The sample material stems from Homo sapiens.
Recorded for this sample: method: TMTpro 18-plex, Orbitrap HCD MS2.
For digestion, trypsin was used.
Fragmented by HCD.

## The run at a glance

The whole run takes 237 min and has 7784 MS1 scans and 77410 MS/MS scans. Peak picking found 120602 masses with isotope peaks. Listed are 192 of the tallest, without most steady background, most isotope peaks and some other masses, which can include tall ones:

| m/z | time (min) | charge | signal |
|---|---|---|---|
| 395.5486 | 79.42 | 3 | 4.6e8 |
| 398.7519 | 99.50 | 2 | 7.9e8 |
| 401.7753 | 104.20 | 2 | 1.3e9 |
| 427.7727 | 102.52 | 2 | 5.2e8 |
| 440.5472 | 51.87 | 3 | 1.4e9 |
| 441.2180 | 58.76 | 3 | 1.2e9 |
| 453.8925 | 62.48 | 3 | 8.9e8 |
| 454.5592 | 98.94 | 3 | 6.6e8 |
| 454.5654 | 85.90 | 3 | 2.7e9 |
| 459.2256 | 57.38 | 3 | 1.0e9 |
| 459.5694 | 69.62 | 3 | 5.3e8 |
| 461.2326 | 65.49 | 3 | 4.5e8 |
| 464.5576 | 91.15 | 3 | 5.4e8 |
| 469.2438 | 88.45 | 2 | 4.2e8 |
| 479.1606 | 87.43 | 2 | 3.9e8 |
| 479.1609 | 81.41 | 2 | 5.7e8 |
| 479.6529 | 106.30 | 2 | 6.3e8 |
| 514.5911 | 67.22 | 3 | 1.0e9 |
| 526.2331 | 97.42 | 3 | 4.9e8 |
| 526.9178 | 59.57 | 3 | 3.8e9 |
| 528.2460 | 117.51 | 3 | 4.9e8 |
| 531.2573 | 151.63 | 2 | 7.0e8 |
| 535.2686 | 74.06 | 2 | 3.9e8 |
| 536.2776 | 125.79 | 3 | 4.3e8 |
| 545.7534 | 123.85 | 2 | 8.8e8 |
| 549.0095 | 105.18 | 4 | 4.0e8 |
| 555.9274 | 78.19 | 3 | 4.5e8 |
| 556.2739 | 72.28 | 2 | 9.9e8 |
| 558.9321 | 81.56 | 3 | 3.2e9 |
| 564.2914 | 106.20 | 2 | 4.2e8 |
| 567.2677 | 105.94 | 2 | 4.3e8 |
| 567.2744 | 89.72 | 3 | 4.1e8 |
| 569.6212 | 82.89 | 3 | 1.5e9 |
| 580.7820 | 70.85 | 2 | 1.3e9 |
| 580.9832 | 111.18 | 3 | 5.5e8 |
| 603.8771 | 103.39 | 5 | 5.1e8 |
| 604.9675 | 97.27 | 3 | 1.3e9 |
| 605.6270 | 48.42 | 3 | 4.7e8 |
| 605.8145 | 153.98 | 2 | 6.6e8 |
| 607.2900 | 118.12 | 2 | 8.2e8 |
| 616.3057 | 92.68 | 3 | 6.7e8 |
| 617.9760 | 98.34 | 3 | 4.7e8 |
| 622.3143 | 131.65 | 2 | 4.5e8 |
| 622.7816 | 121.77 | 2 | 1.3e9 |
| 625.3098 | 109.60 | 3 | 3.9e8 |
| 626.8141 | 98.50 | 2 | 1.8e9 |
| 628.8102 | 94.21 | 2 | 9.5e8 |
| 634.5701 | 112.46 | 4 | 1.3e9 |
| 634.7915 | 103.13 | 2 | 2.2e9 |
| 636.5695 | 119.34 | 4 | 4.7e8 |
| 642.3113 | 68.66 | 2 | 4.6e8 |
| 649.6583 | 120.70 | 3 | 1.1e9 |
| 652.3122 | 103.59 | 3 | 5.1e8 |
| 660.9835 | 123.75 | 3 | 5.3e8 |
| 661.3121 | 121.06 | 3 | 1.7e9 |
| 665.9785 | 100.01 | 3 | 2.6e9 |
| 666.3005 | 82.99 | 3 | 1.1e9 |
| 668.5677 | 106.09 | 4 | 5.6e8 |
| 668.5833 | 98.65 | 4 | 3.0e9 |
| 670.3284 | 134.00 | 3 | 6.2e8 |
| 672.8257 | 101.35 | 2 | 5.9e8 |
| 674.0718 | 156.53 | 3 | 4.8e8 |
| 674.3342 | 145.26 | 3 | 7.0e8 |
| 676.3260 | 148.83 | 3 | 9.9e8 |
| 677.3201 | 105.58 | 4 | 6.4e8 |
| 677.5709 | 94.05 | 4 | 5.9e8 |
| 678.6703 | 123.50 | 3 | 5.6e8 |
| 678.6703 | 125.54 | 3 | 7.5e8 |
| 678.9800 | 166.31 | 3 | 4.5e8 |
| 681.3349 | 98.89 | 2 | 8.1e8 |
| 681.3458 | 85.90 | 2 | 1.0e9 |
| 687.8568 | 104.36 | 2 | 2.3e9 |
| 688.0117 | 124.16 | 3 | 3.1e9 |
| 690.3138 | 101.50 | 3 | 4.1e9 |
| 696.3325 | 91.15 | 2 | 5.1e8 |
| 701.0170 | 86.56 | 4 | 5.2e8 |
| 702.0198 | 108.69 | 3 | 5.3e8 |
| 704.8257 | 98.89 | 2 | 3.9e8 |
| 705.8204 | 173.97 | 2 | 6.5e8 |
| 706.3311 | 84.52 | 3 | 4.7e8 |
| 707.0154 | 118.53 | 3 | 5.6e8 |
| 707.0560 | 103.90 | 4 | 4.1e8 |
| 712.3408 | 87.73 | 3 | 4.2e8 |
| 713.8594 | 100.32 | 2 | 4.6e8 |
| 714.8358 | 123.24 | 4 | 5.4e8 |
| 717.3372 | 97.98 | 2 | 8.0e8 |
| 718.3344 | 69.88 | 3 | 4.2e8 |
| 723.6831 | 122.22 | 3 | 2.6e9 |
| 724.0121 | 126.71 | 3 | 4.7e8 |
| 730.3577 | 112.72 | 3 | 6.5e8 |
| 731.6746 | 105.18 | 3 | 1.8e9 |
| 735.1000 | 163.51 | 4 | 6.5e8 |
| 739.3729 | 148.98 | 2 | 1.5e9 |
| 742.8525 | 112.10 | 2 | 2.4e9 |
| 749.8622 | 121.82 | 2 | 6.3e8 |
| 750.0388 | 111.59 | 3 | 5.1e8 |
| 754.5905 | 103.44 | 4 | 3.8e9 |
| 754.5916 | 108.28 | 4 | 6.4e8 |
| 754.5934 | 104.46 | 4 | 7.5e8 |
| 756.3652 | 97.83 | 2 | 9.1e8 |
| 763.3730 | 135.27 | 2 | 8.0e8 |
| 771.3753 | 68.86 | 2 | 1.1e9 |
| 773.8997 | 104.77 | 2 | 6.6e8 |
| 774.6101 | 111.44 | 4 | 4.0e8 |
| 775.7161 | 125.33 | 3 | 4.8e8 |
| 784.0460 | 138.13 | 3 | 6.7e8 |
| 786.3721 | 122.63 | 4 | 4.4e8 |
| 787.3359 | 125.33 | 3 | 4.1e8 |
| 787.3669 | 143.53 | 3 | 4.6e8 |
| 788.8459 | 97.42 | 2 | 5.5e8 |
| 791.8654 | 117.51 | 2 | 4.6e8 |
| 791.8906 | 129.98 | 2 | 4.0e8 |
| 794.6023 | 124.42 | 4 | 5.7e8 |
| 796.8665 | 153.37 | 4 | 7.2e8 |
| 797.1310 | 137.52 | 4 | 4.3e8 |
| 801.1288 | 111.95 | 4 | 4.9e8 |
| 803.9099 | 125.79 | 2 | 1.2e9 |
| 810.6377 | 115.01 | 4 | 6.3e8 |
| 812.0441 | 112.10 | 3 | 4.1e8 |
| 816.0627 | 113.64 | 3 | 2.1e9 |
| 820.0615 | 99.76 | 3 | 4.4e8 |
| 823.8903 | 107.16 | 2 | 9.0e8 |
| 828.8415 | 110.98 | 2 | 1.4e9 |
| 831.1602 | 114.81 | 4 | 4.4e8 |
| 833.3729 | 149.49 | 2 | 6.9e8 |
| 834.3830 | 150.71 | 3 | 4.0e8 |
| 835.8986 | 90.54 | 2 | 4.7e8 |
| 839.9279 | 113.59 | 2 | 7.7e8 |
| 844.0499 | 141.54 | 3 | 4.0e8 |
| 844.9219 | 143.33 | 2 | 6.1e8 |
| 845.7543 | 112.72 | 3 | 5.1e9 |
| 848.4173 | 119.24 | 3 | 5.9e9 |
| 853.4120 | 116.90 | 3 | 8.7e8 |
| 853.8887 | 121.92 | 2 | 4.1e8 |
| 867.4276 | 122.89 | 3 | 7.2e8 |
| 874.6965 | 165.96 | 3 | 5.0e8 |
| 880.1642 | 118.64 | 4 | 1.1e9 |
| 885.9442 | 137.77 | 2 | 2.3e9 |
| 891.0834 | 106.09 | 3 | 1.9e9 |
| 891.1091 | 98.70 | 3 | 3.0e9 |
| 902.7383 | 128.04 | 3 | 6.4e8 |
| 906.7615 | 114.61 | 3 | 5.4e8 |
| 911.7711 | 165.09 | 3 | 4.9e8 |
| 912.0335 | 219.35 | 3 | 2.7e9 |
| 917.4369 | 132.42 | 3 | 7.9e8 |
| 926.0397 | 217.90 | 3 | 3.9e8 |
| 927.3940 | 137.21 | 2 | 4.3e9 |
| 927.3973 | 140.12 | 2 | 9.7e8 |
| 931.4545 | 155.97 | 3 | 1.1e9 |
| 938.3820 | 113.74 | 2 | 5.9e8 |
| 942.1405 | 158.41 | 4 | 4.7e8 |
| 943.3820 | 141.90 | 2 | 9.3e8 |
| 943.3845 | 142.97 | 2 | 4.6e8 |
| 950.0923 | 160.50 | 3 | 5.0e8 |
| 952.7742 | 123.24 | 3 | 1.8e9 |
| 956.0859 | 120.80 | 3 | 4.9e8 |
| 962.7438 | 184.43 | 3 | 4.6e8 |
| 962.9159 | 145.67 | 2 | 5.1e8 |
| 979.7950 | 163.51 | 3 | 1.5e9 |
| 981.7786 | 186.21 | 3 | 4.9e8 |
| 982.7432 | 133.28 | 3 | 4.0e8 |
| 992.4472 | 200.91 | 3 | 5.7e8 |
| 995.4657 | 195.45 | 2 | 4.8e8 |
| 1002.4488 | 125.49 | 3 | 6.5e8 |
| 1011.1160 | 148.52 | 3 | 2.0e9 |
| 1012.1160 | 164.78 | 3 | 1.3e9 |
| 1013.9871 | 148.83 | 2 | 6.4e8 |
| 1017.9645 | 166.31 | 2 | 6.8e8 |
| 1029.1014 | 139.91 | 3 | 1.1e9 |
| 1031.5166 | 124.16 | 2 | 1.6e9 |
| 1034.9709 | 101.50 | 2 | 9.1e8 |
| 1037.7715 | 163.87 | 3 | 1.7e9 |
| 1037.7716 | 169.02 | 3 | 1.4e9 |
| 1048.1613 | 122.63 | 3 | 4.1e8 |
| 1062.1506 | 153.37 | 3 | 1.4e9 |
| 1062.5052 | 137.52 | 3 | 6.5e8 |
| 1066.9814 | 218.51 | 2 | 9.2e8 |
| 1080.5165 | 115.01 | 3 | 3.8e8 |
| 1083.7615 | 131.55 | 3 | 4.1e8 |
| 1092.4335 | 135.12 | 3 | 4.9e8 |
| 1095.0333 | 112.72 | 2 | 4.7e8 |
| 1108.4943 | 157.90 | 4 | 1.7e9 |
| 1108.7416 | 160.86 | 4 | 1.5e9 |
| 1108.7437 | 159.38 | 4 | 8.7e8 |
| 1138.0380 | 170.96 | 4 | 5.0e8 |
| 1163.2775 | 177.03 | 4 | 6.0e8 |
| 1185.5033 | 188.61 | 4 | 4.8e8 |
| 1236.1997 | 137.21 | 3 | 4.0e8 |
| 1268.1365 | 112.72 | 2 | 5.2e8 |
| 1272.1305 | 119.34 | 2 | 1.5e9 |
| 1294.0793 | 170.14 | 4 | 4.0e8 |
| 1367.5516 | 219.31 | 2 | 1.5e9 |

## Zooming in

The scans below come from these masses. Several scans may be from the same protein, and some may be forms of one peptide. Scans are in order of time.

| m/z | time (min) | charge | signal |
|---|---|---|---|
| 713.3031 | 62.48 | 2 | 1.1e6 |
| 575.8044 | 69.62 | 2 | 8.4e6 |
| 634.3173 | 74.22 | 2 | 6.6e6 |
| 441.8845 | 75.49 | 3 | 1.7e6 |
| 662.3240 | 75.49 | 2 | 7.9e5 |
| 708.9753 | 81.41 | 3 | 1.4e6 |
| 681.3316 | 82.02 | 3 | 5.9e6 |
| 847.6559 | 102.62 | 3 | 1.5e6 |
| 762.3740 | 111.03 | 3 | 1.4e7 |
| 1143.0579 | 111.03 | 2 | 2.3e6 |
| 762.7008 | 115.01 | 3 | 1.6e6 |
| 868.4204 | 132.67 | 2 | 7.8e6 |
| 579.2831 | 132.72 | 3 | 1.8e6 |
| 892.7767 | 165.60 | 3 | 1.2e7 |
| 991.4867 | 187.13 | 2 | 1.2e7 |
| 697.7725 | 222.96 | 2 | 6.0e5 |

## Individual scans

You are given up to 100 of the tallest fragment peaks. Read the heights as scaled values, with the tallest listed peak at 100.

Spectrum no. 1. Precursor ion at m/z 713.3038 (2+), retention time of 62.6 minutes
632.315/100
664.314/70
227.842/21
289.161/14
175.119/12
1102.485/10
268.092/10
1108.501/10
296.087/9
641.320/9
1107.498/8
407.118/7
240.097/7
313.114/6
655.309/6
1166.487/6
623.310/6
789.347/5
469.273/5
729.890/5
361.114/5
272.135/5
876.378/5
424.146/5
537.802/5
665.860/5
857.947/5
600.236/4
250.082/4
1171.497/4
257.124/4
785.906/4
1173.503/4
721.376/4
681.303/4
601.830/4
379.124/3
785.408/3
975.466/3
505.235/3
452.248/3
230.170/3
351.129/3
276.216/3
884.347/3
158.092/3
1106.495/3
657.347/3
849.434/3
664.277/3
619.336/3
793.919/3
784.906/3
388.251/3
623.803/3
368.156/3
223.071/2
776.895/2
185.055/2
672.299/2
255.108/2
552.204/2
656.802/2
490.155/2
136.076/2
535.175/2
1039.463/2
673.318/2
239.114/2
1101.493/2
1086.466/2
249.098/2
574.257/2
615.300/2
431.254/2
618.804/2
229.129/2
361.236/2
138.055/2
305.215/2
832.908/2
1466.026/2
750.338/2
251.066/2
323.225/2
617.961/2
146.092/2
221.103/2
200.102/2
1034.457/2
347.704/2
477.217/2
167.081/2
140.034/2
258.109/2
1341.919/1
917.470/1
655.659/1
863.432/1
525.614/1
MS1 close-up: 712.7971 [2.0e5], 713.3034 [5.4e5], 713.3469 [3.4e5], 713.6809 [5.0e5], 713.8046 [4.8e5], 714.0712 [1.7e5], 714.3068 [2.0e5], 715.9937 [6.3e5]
Putative peptide: [TMTpro]-M[Oxidation]SGSAS[Phospho]SENR
Conf.: low
Also possible: [TMTpro]-M[Oxidation]S[Phospho]GSASSENR [low]; [TMTpro]-M[Oxidation]SGS[Phospho]ASSENR [very low]
These differ only in where the modification sits.
From: Trans-Golgi network integral membrane protein 2 (TGOLN2, O43493)
Labelled peaks (top candidate): 158.092 (y1-NH3), 175.119 (y1), 272.135 (y2-NH3), 289.161 (y2), 305.215 (intact tag), 452.248 (b1), 505.235 (y4), 574.257 (y5-H3PO4), 619.336 (b4-CH4SO), 664.314 (precursor-H3PO4^2), 681.303 (precursor-CH4SO^2), 789.347 (y8-H3PO4), 876.378 (y9-H3PO4), 1039.463 (b8-H3PO4)

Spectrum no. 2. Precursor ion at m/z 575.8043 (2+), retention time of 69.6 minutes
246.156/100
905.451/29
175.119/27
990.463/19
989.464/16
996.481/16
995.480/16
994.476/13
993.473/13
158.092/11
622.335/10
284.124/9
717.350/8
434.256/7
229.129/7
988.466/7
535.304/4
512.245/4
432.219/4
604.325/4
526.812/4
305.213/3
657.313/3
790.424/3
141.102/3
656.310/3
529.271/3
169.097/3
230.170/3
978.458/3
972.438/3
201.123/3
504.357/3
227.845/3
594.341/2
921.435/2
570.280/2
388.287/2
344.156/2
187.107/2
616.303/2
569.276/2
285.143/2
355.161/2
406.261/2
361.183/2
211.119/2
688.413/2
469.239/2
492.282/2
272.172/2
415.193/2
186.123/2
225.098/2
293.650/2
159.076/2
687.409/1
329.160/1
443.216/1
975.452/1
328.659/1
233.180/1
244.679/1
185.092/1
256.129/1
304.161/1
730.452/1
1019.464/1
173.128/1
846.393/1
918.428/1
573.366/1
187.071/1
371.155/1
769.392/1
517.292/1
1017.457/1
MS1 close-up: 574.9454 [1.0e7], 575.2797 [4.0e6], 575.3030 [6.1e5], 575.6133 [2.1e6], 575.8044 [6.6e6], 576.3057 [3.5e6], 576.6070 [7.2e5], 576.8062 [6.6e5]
Putative peptide: [TMTpro]-ETSPADAR
Conf.: very high
From: Rho guanine nucleotide exchange factor 1 (ARHGEF1, Q92888)
Labelled peaks: 141.102 (int. PA-CO), 158.092 (y1-NH3), 159.076 (int. AD-CO), 169.097 (int. PA), 175.119 (y1), 185.092 (int. SP), 187.071 (int. AD), 229.129 (y2-NH3), 246.156 (y2), 256.129 (int. SPA), 284.124 (int. PAD), 305.213 (intact tag), 344.156 (y3-NH3), 355.161 (int. PADA), 361.183 (y3), 371.155 (int. SPAD), 406.261 (a1), 415.193 (y4-NH3), 432.219 (y4), 434.256 (b1), 512.245 (y5-NH3), 517.292 (b2-H2O), 529.271 (y5), 535.304 (b2), 594.341 (a3), 604.325 (b3-H2O), 616.303 (y6), 622.335 (b3), 717.350 (y7), 790.424 (b5), 905.451 (b6)

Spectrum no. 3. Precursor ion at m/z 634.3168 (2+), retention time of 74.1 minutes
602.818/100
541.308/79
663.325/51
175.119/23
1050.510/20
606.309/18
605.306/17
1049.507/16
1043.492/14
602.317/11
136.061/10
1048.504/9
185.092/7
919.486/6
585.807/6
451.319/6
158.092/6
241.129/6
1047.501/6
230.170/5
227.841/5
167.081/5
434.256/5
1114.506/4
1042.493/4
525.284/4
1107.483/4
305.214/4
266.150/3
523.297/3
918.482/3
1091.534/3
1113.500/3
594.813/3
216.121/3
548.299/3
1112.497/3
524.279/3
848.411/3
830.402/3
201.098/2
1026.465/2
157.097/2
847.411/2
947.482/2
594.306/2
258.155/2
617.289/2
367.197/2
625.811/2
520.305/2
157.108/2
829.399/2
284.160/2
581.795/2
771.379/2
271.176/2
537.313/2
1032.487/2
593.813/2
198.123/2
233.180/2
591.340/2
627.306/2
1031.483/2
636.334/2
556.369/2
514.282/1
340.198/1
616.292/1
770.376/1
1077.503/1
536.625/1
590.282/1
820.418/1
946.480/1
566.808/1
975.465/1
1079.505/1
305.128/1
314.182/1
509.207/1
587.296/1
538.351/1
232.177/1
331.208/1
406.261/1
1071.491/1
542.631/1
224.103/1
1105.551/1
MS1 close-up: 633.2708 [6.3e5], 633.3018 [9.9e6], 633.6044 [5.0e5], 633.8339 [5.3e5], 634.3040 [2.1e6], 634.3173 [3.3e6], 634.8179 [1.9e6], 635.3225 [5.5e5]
Putative peptide: [TMTpro]-ENDPSVM[Oxidation]R
Conf.: moderate
From: Acetyl-CoA carboxylase 1 (ACACA, Q13085), if the peptide is right
Labelled peaks: 157.108 (y1-H2O), 158.092 (y1-NH3), 175.119 (y1), 258.155 (y2-CH4SO), 266.150 (int. PSV-H2O), 284.160 (int. PSV), 305.128 (y2-NH3), 305.214 (intact tag), 406.261 (a1), 434.256 (b1), 520.305 (a2), 541.308 (y5-CH4SO), 548.299 (b2), 587.296 (y5-H2O), 602.317 (precursor-CH4SO^2), 605.306 (y5), 663.325 (b3), 770.376 (y7-CH4SO), 829.399 (b5-H2O), 847.411 (b5), 918.482 (a6), 946.480 (b6)

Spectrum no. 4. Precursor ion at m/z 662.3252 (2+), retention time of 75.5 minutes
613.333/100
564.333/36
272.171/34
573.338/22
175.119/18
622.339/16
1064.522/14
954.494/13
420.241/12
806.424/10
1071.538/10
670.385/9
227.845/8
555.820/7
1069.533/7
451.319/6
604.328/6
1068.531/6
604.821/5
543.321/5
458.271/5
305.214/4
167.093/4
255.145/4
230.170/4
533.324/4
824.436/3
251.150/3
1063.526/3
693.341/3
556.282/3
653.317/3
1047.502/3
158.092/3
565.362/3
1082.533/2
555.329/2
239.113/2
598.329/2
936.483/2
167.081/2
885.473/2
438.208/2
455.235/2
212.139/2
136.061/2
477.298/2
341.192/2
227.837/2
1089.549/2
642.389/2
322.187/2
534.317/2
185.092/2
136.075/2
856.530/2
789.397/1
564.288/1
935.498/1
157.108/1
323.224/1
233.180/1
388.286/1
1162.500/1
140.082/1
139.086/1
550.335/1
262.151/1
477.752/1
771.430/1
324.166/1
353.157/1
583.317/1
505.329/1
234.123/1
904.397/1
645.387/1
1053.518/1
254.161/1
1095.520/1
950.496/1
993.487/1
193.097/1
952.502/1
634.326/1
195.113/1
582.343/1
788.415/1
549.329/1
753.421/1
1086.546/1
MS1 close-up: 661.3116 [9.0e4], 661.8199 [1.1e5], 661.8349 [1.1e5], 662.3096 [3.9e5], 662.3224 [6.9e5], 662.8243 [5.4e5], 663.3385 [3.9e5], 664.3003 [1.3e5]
Putative peptide: [TMTpro]-DLHTNS[Phospho]PR
Conf.: very high
From: Phosphatidylserine decarboxylase proenzyme, mitochondrial (PISD, Q9UG56)
Labelled peaks: 157.108 (y1-H2O), 158.092 (y1-NH3), 175.119 (y1), 239.113 (int. HT), 251.150 (int. LH), 254.161 (y2-H2O), 255.145 (y2-NH3), 272.171 (y2), 305.214 (intact tag), 341.192 (y3-H3PO4), 353.157 (int. HTN), 420.241 (b1), 455.235 (y4-H3PO4), 477.752 (b6-H3PO4^2), 505.329 (a2), 533.324 (b2), 556.282 (y5-H3PO4), 613.333 (precursor-H3PO4^2), 642.389 (a3), 653.317 (precursor-H2O^2), 670.385 (b3), 693.341 (y6-H3PO4), 753.421 (b4-H2O), 771.430 (b4), 806.424 (y7-H3PO4), 885.473 (b5), 904.397 (y7), 954.494 (b6-H3PO4)

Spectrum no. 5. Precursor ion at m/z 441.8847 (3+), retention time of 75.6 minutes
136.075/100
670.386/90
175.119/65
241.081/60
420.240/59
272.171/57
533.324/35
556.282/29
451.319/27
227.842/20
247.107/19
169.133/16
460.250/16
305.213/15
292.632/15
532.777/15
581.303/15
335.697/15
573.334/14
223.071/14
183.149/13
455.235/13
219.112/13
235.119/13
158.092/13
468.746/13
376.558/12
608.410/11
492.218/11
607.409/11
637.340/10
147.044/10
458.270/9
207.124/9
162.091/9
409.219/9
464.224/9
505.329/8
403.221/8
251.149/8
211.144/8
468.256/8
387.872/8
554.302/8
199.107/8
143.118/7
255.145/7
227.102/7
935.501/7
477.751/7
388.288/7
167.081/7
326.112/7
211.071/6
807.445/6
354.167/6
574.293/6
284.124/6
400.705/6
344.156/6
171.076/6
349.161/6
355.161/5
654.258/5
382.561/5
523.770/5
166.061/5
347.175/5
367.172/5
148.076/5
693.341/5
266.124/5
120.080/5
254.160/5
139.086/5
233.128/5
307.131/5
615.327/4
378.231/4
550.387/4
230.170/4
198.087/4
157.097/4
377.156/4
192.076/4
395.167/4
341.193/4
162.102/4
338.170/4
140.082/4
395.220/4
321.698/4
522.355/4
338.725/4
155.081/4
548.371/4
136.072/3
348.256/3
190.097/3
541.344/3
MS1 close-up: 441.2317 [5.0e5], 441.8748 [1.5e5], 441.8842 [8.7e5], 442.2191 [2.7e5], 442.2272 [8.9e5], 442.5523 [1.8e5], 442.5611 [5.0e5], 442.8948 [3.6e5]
Same neutral mass as scan 4, in a different charge state and at about the same time. Shared peaks include that scan's b1, b2, b3, y1 and y2.
Putative peptide: [TMTpro]-DLHTNS[Phospho]PR
Conf.: very high
From: Phosphatidylserine decarboxylase proenzyme, mitochondrial (PISD, Q9UG56)
Labelled peaks: 158.092 (y1-NH3), 175.119 (y1), 254.160 (y2-H2O), 255.145 (y2-NH3), 272.171 (y2), 305.213 (intact tag), 335.697 (b3^2), 341.193 (y3-H3PO4), 347.175 (y6-H3PO4^2), 420.240 (b1), 455.235 (y4-H3PO4), 477.751 (b6-H3PO4^2), 505.329 (a2), 533.324 (b2), 556.282 (y5-H3PO4), 654.258 (y5), 670.386 (b3), 693.341 (y6-H3PO4)

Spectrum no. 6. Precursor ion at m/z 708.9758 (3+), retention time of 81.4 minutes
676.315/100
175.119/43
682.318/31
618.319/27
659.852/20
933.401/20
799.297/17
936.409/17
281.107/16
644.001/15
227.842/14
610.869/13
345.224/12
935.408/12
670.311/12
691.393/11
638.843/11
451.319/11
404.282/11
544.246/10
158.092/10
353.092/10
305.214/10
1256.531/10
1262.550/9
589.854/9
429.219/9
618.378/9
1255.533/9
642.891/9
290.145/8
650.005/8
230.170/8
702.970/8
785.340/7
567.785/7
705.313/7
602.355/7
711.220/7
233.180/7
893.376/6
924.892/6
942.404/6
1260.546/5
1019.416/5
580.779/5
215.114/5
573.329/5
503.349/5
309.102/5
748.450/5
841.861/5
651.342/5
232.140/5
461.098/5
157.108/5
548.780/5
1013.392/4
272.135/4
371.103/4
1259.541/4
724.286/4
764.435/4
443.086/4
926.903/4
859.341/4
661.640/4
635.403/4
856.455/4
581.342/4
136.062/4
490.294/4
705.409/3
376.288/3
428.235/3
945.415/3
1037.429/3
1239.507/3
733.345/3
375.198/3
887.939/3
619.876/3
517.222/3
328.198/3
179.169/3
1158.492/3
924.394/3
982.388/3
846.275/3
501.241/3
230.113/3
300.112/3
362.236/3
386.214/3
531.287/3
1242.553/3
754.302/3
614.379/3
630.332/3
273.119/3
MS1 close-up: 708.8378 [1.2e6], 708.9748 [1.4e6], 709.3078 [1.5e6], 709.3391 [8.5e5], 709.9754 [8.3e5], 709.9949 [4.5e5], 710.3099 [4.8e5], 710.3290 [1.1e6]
Putative peptide: [TMTpro]-GQT[Phospho]TC[Carbamidomethyl]RGSC[Carbamidomethyl]DSGELGR
Conf.: moderate
Also possible: [TMTpro]-GQTT[Phospho]C[Carbamidomethyl]RGSC[Carbamidomethyl]DSGELGR [very low]; [TMTpro]-GQTTC[Carbamidomethyl]RGS[Phospho]C[Carbamidomethyl]DSGELGR [very low]
These differ only in where the modification sits.
From: Iron-responsive element-binding protein 2 (IREB2, P48200)
Labelled peaks (top candidate): 157.108 (y1-H2O), 158.092 (y1-NH3), 175.119 (y1), 215.114 (y2-NH3), 232.140 (y2), 305.214 (intact tag), 328.198 (y3-NH3), 345.224 (y3), 362.236 (b1), 490.294 (b2), 531.287 (y5), 567.785 (b8-H3PO4^2), 573.329 (b3-H3PO4), 618.319 (y6), 676.315 (precursor-H3PO4^3), 702.970 (precursor-H2O^3), 705.313 (b10-H3PO4^2), 733.345 (y7), 754.302 (b10^2), 841.861 (b13-H3PO4^2), 893.376 (y8), 1019.416 (y10-H2O), 1037.429 (y10)

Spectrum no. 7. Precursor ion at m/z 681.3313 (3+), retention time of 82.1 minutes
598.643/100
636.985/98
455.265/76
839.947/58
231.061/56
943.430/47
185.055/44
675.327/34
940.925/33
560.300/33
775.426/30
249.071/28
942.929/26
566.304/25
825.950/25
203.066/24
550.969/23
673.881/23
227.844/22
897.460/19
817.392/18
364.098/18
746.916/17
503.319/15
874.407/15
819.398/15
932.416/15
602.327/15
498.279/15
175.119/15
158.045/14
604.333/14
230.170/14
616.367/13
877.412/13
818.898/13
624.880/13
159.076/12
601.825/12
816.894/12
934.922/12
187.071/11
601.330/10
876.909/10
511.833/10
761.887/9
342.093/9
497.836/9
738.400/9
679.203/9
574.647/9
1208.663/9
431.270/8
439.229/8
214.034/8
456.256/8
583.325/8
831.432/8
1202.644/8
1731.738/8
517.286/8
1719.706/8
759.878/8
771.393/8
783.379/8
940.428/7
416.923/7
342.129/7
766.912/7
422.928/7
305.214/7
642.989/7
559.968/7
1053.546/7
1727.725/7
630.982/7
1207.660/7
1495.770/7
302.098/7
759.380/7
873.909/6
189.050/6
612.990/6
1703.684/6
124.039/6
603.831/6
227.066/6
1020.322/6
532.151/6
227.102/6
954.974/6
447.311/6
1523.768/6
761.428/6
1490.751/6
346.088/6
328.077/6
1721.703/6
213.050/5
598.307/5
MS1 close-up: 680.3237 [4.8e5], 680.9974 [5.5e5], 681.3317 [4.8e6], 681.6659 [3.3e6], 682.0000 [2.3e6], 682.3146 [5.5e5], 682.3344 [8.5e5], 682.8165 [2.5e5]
Putative peptide: [TMTpro]-K[TMTpro]REPEDEGEDDD
Conf.: very high
From: Acidic leucine-rich nuclear phosphoprotein 32 family member A (ANP32A, P39687)
Labelled peaks: 231.061 (y2-H2O), 249.071 (y2), 302.098 (int. DEG), 305.214 (intact tag), 342.129 (int. PED), 346.088 (y3-H2O), 364.098 (y3), 447.311 (b2^2), 503.319 (b3-NH3^2), 511.833 (b3^2), 532.151 (y5-H2O), 616.367 (b5-NH3^2), 624.880 (b5^2), 673.881 (b6-NH3^2), 675.327 (precursor-H2O^3), 679.203 (y6), 738.400 (b7-NH3^2), 746.916 (b7^2), 766.912 (b8-NH3^2), 775.426 (b8^2), 831.432 (b9-NH3^2), 839.947 (b9^2), 897.460 (b10^2), 954.974 (b11^2), 1020.322 (y9)

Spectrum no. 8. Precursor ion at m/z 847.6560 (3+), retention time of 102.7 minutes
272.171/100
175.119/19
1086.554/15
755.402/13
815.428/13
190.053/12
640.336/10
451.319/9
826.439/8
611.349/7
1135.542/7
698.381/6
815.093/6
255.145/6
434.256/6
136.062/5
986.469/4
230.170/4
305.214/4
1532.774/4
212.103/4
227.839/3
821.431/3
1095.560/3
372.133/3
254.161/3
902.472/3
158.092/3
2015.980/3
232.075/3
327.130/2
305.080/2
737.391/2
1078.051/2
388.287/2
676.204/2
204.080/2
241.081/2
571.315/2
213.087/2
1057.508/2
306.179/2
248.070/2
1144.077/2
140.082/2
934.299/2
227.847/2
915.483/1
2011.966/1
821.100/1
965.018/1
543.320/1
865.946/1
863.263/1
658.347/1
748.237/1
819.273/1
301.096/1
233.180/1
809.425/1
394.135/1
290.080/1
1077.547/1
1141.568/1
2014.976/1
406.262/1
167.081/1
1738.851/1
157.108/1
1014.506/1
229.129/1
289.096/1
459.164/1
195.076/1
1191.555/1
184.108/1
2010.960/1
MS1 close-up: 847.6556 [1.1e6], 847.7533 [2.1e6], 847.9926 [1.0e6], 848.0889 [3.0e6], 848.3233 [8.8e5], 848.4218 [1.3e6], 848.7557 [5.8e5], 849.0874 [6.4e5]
Putative peptide: [Acetyl]-M[Oxidation]DPNC[Carbamidomethyl]SC[Carbamidomethyl]EAGGSC[Carbamidomethyl]AC[Carbamidomethyl]AGSC[Carbamidomethyl]K[TMTpro]
Conf.: very high
From: Metallothionein-1H (MT1H, P80294)
Labelled peaks: 190.053 (b1), 241.081 (b2-CH4SO), 289.096 (int. C[Carbamidomethyl]AG), 305.080 (b2), 305.214 (intact tag), 306.179 (y2^2), 327.130 (int. DPN), 372.133 (int. PNC[Carbamidomethyl]), 451.319 (y1), 459.164 (int. PNC[Carbamidomethyl]S), 611.349 (y2), 676.204 (b5), 698.381 (y3), 737.391 (y4-H2O), 748.237 (int. PNC[Carbamidomethyl]SC[Carbamidomethyl]E), 755.402 (y4), 826.439 (y5), 986.469 (y6), 1057.508 (y7)

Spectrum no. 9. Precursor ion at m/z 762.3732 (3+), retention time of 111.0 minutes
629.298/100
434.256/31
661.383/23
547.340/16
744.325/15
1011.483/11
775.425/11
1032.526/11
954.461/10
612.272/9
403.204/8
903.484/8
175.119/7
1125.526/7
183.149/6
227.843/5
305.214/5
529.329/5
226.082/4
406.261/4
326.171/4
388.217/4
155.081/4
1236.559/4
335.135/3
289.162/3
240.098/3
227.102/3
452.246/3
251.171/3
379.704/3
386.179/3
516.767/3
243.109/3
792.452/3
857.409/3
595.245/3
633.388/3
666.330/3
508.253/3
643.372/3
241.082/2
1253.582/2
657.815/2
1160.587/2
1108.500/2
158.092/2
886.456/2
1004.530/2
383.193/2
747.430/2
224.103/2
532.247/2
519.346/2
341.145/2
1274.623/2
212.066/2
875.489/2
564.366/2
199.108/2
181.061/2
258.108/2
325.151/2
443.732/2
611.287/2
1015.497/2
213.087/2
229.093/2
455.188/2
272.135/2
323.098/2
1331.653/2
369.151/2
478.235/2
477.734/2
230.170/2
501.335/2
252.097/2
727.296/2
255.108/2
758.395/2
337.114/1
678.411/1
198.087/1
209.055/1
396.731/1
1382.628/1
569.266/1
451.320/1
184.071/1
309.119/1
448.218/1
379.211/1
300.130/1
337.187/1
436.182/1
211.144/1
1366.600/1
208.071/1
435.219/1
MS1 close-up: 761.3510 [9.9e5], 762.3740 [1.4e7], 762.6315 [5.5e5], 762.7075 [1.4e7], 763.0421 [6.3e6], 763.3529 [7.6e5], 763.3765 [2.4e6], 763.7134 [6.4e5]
Putative peptide: [TMTpro]-ELNNQEQNGPIDPENNR
Conf.: very high
From: Telomerase-binding protein EST1A (SMG6, Q86US8)
Labelled peaks: 155.081 (int. GP), 158.092 (y1-NH3), 175.119 (y1), 183.149 (int. PI-CO), 199.108 (int. PE-CO), 211.144 (int. PI), 213.087 (int. DP), 227.102 (int. PE), 229.093 (int. NN), 240.098 (int. QE-H2O), 243.109 (int. NQ), 258.108 (int. QE), 272.135 (y2-NH3), 289.162 (y2), 300.130 (int. QNG), 305.214 (intact tag), 326.171 (int. PID), 341.145 (int. PEN), 383.193 (int. GPID), 386.179 (y3-NH3), 403.204 (y3), 406.261 (a1), 434.256 (b1), 455.188 (int. PENN), 477.734 (y8^2), 478.235 (y8^2 iso1), 519.346 (a2), 529.329 (b2-H2O), 532.247 (y4), 547.340 (b2), 611.287 (y5-H2O), 612.272 (y5-NH3), 629.298 (y5), 633.388 (a3), 643.372 (b3-H2O), 661.383 (b3), 727.296 (y6-NH3), 744.325 (y6), 747.430 (a4), 758.395 (b4-NH3), 775.425 (b4), 857.409 (y7), 875.489 (a5), 886.456 (b5-NH3), 903.484 (b5), 954.461 (y8), 1004.530 (a6), 1011.483 (y9), 1015.497 (b6-NH3), 1032.526 (b6), 1108.500 (y10-NH3), 1125.526 (y10), 1160.587 (b7), 1236.559 (y11-NH3), 1253.582 (y11), 1274.623 (b8), 1331.653 (b9), 1382.628 (y12)

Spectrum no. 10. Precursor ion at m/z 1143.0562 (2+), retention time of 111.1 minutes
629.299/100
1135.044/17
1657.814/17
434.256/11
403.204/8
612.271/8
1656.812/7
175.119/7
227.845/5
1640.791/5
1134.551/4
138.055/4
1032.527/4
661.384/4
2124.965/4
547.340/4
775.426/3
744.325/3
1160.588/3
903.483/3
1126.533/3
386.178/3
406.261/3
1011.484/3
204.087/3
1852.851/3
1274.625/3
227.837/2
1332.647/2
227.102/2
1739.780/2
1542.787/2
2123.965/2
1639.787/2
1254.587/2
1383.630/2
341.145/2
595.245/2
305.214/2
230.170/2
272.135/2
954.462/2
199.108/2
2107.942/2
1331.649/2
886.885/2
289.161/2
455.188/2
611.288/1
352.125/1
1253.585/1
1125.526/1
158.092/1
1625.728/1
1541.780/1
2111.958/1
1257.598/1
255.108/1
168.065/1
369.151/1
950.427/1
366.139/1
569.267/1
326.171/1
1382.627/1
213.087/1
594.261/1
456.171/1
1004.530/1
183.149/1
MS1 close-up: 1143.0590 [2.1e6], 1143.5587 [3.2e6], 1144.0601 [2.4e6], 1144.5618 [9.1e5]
Same neutral mass as scan 9, at another charge and at about the same time. Recurring here: scan 9's y3, y5, y6, y8, y9, y10, y11 and y12.
Putative peptide: [TMTpro]-ELNNQEQNGPIDPENNR
Conf.: very high
From: Telomerase-binding protein EST1A (SMG6, Q86US8)
Labelled peaks: 158.092 (y1-NH3), 175.119 (y1), 199.108 (int. PE-CO), 213.087 (int. DP), 227.102 (int. PE), 272.135 (y2-NH3), 289.161 (y2), 305.214 (intact tag), 326.171 (int. PID), 341.145 (int. PEN), 386.178 (y3-NH3), 403.204 (y3), 406.261 (a1), 434.256 (b1), 455.188 (int. PENN), 456.171 (int. DPEN), 547.340 (b2), 611.288 (y5-H2O), 612.271 (y5-NH3), 629.299 (y5), 661.384 (b3), 744.325 (y6), 775.426 (b4), 903.483 (b5), 954.462 (y8), 1004.530 (a6), 1011.484 (y9), 1032.527 (b6), 1125.526 (y10), 1134.551 (precursor-NH3^2), 1160.588 (b7), 1253.585 (y11), 1254.587 (y11 iso1), 1257.598 (b8-NH3), 1274.625 (b8), 1331.649 (b9), 1332.647 (b9 iso1), 1382.627 (y12), 1541.780 (b11), 1542.787 (b11 iso1), 1639.787 (b12-NH3), 1656.812 (b12)

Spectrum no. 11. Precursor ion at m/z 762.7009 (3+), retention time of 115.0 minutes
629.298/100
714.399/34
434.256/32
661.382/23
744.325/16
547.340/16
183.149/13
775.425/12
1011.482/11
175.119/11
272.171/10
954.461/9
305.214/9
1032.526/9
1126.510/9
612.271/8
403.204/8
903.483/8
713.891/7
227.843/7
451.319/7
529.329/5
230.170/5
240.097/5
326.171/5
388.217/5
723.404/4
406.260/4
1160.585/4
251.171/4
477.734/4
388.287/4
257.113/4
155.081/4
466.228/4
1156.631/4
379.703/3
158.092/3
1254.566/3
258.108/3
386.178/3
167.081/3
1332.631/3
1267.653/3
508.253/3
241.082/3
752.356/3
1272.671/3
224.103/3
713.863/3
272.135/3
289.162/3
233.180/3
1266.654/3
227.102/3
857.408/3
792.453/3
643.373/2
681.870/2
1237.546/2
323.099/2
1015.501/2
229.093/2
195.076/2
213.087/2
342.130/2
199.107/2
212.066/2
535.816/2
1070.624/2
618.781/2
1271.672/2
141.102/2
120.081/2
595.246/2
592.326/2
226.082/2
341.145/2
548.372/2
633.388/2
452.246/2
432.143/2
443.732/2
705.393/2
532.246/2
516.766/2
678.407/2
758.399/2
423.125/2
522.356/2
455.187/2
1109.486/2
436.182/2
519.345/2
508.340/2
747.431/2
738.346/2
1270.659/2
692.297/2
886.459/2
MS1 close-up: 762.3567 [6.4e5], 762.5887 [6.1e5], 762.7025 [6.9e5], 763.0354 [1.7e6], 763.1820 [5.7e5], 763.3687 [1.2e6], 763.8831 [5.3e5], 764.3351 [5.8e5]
Against scan 10, the neutral mass is about 0.98 Da heavier. Recurring here: that scan's b7, y1, y2, y3, y5, y6, y8 and y9. Shifted by that mass: that scan's b9 to 1332.631, y10 to 1126.510, y11 to 1254.566.
Putative peptide: [TMTpro]-ELNNQEQN[Deamidated]GPIDPENNR
Conf.: very high
From: Telomerase-binding protein EST1A (SMG6, Q86US8)
Labelled peaks: 155.081 (int. GP), 158.092 (y1-NH3), 175.119 (y1), 199.107 (int. PE-CO), 213.087 (int. DP), 227.102 (int. PE), 229.093 (int. NN), 240.097 (int. QE-H2O), 258.108 (int. QE), 272.135 (y2-NH3), 289.162 (y2), 305.214 (intact tag), 326.171 (int. PID), 341.145 (int. PEN), 342.130 (int. DPE), 386.178 (y3-NH3), 403.204 (y3), 406.260 (a1), 434.256 (b1), 455.187 (int. PENN), 477.734 (y8^2), 519.345 (a2), 529.329 (b2-H2O), 532.246 (y4), 547.340 (b2), 612.271 (y5-NH3), 618.781 (y11-H2O^2), 629.298 (y5), 633.388 (a3), 643.373 (b3-H2O), 661.382 (b3), 744.325 (y6), 747.431 (a4), 758.399 (b4-NH3), 775.425 (b4), 857.408 (y7), 886.459 (b5-NH3), 903.483 (b5), 954.461 (y8), 1011.482 (y9), 1015.501 (b6-NH3), 1032.526 (b6), 1109.486 (y10-NH3), 1126.510 (y10), 1160.585 (b7), 1237.546 (y11-NH3), 1254.566 (y11), 1332.631 (b9)

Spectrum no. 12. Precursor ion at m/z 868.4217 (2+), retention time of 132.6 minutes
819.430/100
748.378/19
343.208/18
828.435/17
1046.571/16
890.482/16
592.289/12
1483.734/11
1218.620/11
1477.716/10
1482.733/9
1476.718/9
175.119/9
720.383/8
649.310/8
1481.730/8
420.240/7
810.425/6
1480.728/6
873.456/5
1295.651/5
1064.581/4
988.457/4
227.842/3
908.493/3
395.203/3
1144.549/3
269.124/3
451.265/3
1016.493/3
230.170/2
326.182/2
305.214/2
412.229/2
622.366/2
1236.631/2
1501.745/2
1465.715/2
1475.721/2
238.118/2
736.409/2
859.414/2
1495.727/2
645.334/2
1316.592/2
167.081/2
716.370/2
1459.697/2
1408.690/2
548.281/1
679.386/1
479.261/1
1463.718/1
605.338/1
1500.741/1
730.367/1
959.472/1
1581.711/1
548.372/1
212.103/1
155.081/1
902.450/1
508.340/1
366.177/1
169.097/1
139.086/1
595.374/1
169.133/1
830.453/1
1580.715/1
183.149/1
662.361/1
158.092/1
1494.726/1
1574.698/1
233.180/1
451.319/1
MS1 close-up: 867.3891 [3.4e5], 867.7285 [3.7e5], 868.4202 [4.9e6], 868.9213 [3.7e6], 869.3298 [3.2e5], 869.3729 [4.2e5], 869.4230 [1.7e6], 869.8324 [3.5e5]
Putative peptide: [TMTpro]-DGDGVPGGGPLS[Phospho]PAR
Conf.: very high
From: Rho guanine nucleotide exchange factor 1 (ARHGEF1, Q92888)
Labelled peaks: 155.081 (int. PG), 158.092 (y1-NH3), 169.097 (int. PA), 175.119 (y1), 212.103 (int. PGG), 269.124 (int. PGGG), 305.214 (intact tag), 326.182 (y3-NH3), 343.208 (y3), 366.177 (int. PGGGP), 412.229 (y4-H3PO4), 420.240 (b1), 479.261 (int. PGGGPL), 592.289 (b3), 622.366 (y6-H3PO4), 649.310 (b4), 679.386 (y7-H3PO4), 720.383 (a5), 730.367 (b5-H2O), 736.409 (y8-H3PO4), 748.378 (b5), 819.430 (precursor-H3PO4^2), 859.414 (precursor-H2O^2), 890.482 (y10-H3PO4), 902.450 (b7), 959.472 (b8), 988.457 (y10), 1016.493 (b9), 1046.571 (y12-H3PO4), 1144.549 (y12), 1218.620 (y14-H3PO4), 1295.651 (b12-H3PO4), 1316.592 (y14)

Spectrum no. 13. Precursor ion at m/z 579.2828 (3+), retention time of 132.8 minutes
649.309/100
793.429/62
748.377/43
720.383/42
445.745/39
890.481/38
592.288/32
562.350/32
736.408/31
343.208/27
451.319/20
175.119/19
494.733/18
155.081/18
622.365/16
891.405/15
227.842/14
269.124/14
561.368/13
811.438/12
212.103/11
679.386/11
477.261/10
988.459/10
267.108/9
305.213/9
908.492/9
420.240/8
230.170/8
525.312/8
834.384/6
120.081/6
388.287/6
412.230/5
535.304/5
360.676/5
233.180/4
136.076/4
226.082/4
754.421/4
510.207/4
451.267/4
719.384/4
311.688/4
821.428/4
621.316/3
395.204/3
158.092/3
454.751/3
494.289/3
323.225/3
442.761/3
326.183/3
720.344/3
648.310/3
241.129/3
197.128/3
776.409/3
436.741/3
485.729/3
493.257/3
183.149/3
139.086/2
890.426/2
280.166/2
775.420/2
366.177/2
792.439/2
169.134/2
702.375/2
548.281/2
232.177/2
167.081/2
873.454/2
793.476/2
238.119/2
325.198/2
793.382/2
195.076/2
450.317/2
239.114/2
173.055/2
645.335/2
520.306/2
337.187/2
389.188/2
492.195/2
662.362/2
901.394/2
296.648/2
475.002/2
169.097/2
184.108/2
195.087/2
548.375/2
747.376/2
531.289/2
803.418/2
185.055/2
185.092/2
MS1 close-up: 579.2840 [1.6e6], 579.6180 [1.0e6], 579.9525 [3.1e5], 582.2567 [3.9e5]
The same neutral mass as scan 12, in a different charge state and at about the same time. Shared peaks include that scan's b1, b3, b4, b5, y1, y3 and y10.
Putative peptide: [TMTpro]-DGDGVPGGGPLS[Phospho]PAR
Conf.: very high
From: Rho guanine nucleotide exchange factor 1 (ARHGEF1, Q92888)
Labelled peaks: 155.081 (int. PG), 158.092 (y1-NH3), 169.097 (int. PA), 169.134 (int. VP-CO), 173.055 (int. GD), 175.119 (y1), 197.128 (int. VP), 212.103 (int. PGG), 269.124 (int. PGGG), 305.213 (intact tag), 311.688 (y6-H3PO4^2), 325.198 (y3-H2O), 326.183 (y3-NH3), 343.208 (y3), 360.676 (y6^2), 366.177 (int. PGGGP), 389.188 (y7^2), 412.230 (y4-H3PO4), 420.240 (b1), 445.745 (y10-H3PO4^2), 477.261 (b2), 485.729 (y10-H2O^2), 492.195 (y4-H2O), 494.733 (y10^2), 510.207 (y4), 525.312 (y5-H3PO4), 592.288 (b3), 621.316 (a4), 622.365 (y6-H3PO4), 649.309 (b4), 679.386 (y7-H3PO4), 720.344 (y6), 720.383 (a5), 736.408 (y8-H3PO4), 748.377 (b5), 793.429 (y9-H3PO4), 834.384 (y8), 890.481 (y10-H3PO4), 891.405 (y9), 988.459 (y10)

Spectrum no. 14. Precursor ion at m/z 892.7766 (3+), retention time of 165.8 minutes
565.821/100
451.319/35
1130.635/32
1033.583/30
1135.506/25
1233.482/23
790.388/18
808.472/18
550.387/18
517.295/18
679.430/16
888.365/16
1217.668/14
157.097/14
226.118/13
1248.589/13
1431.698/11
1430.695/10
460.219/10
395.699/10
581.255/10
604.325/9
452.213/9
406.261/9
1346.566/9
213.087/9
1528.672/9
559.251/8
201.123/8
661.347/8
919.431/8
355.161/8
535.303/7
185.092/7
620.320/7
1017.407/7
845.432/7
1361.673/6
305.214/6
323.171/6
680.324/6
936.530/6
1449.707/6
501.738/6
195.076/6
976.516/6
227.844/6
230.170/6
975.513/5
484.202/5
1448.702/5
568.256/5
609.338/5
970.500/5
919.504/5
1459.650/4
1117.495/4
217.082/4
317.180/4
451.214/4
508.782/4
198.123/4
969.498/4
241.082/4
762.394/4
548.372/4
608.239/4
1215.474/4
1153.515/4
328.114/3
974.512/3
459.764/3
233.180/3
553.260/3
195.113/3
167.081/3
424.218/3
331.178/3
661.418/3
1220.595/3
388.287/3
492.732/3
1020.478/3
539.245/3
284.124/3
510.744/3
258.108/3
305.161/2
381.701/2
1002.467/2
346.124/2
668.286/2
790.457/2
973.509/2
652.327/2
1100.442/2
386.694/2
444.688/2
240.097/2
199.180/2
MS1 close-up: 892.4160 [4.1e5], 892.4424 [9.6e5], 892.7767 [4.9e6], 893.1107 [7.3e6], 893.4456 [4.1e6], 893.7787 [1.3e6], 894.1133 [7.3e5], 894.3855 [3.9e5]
Putative peptide: [TMTpro]-TES[Phospho]GEETDLISPPQEEVK[TMTpro]
Conf.: very high
From: Trans-Golgi network integral membrane protein 2 (TGOLN2, O43493)
Labelled peaks: 157.097 (int. SP-CO), 167.081 (int. SP-H2O), 185.092 (int. SP), 195.113 (int. PP), 198.123 (int. PQ-CO), 201.123 (int. IS), 217.082 (int. TD), 226.118 (int. PQ), 240.097 (int. QE-H2O), 258.108 (int. QE), 305.214 (intact tag), 323.171 (int. PPQ), 328.114 (int. ETD-H2O), 346.124 (int. ETD), 355.161 (int. PQE), 406.261 (b1), 451.319 (y1), 452.213 (int. PPQE), 459.764 (y5-H2O^2), 484.202 (int. PQEE), 508.782 (y6-NH3^2), 517.295 (y6^2), 535.303 (b2), 550.387 (y2), 565.821 (y7^2), 581.255 (int. PPQEE), 604.325 (b3-H3PO4), 609.338 (y8^2), 661.347 (b4-H3PO4), 661.418 (y3-H2O), 679.430 (y3), 680.324 (int. PPQEEV), 790.388 (b5-H3PO4), 790.457 (y4-H2O), 808.472 (y4), 888.365 (b5), 919.431 (b6-H3PO4), 919.504 (y5-NH3), 936.530 (y5), 1017.407 (b6), 1020.478 (b7-H3PO4), 1033.583 (y6), 1100.442 (b7-H2O), 1130.635 (y7), 1135.506 (b8-H3PO4), 1215.474 (b8-H2O), 1217.668 (y8), 1233.482 (b8), 1248.589 (b9-H3PO4), 1346.566 (b9), 1361.673 (b10-H3PO4), 1448.702 (b11-H3PO4), 1449.707 (b11-H3PO4 iso1), 1459.650 (b10), 1528.672 (b11-H2O)

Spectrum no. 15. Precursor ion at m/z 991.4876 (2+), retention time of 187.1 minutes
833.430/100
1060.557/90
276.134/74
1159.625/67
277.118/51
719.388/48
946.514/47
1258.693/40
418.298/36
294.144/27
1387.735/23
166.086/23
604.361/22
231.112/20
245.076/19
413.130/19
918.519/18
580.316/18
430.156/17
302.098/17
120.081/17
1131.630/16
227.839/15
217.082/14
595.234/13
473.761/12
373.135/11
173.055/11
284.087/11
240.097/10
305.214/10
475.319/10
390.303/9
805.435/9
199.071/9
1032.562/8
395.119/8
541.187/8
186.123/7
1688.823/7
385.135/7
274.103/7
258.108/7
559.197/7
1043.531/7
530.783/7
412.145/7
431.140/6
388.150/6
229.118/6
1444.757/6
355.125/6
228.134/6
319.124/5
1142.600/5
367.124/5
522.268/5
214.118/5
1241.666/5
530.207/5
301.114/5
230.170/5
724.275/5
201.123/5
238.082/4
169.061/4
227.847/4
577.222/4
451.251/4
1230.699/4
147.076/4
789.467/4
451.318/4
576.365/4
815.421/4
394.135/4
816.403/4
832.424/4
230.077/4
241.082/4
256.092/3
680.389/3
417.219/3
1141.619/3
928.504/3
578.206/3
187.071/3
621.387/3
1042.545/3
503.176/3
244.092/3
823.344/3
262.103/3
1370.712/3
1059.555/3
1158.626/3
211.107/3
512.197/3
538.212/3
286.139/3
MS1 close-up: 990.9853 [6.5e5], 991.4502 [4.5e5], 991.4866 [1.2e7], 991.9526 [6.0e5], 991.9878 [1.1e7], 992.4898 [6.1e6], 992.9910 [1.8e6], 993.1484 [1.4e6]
Putative peptide: none found

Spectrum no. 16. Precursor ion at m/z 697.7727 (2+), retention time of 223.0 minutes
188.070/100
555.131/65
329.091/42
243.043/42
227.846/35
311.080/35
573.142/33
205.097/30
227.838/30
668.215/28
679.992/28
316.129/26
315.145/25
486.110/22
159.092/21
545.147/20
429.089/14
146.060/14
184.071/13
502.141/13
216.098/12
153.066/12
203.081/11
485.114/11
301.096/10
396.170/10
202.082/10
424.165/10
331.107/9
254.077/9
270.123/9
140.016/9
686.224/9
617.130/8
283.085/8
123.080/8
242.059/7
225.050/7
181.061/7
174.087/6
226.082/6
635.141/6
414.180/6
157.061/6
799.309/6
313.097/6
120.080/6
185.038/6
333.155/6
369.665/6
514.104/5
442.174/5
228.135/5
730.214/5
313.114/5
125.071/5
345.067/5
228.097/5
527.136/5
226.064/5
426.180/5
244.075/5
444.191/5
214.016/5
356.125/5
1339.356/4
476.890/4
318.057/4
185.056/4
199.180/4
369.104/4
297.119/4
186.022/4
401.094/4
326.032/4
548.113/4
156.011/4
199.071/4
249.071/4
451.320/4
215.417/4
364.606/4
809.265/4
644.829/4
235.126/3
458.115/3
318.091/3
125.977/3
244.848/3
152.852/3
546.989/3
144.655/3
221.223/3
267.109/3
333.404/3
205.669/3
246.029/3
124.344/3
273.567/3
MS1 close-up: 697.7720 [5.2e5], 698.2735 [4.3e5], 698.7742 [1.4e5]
Putative peptide: unidentified

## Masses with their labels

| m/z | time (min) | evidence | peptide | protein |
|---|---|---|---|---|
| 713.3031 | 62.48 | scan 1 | [TMTpro]-M[Oxidation]SGSAS[Phospho]SENR (site uncertain) | TGOLN2 |
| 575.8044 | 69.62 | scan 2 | [TMTpro]-ETSPADAR | ARHGEF1 |
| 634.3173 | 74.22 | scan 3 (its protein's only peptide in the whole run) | [TMTpro]-ENDPSVM[Oxidation]R (uncertain) | ACACA, if the peptide is right (rests on one peptide) |
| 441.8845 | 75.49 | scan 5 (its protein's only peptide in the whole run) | [TMTpro]-DLHTNS[Phospho]PR | PISD (rests on one peptide) |
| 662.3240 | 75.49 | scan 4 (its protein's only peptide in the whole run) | [TMTpro]-DLHTNS[Phospho]PR | PISD (rests on one peptide) |
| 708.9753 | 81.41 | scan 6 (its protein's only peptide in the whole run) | [TMTpro]-GQT[Phospho]TC[Carbamidomethyl]RGSC[Carbamidomethyl]DSGELGR (site uncertain) | IREB2 (rests on one peptide) |
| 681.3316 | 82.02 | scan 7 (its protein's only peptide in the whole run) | [TMTpro]-K[TMTpro]REPEDEGEDDD | ANP32A (rests on one peptide) |
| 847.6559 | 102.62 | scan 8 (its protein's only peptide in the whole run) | [Acetyl]-M[Oxidation]DPNC[Carbamidomethyl]SC[Carbamidomethyl]EAGGSC[Carbamidomethyl]AC[Carbamidomethyl]AGSC[Carbamidomethyl]K[TMTpro] | MT1H (rests on one peptide) |
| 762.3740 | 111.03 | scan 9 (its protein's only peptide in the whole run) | [TMTpro]-ELNNQEQNGPIDPENNR | SMG6 (rests on one peptide) |
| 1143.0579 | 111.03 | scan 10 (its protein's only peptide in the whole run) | [TMTpro]-ELNNQEQNGPIDPENNR | SMG6 (rests on one peptide) |
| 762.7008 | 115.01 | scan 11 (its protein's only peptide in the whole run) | [TMTpro]-ELNNQEQN[Deamidated]GPIDPENNR | SMG6 (rests on one peptide) |
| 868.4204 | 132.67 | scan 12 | [TMTpro]-DGDGVPGGGPLS[Phospho]PAR | ARHGEF1 |
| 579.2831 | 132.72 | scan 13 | [TMTpro]-DGDGVPGGGPLS[Phospho]PAR | ARHGEF1 |
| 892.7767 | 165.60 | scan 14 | [TMTpro]-TES[Phospho]GEETDLISPPQEEVK[TMTpro] | TGOLN2 |
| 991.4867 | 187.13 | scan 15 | unknown | - |
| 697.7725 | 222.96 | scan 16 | unknown | - |

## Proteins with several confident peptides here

- Scans 1 and 14: 2 peptides of Trans-Golgi network integral membrane protein 2 (TGOLN2, O43493). These scans cover residues 296-313 and 346-355 of its 437 residues.
- Scans 2, 12 and 13: 2 peptides of Rho guanine nucleotide exchange factor 1 (ARHGEF1, Q92888). These scans cover residues 796-803 and 852-866 of its 912 residues.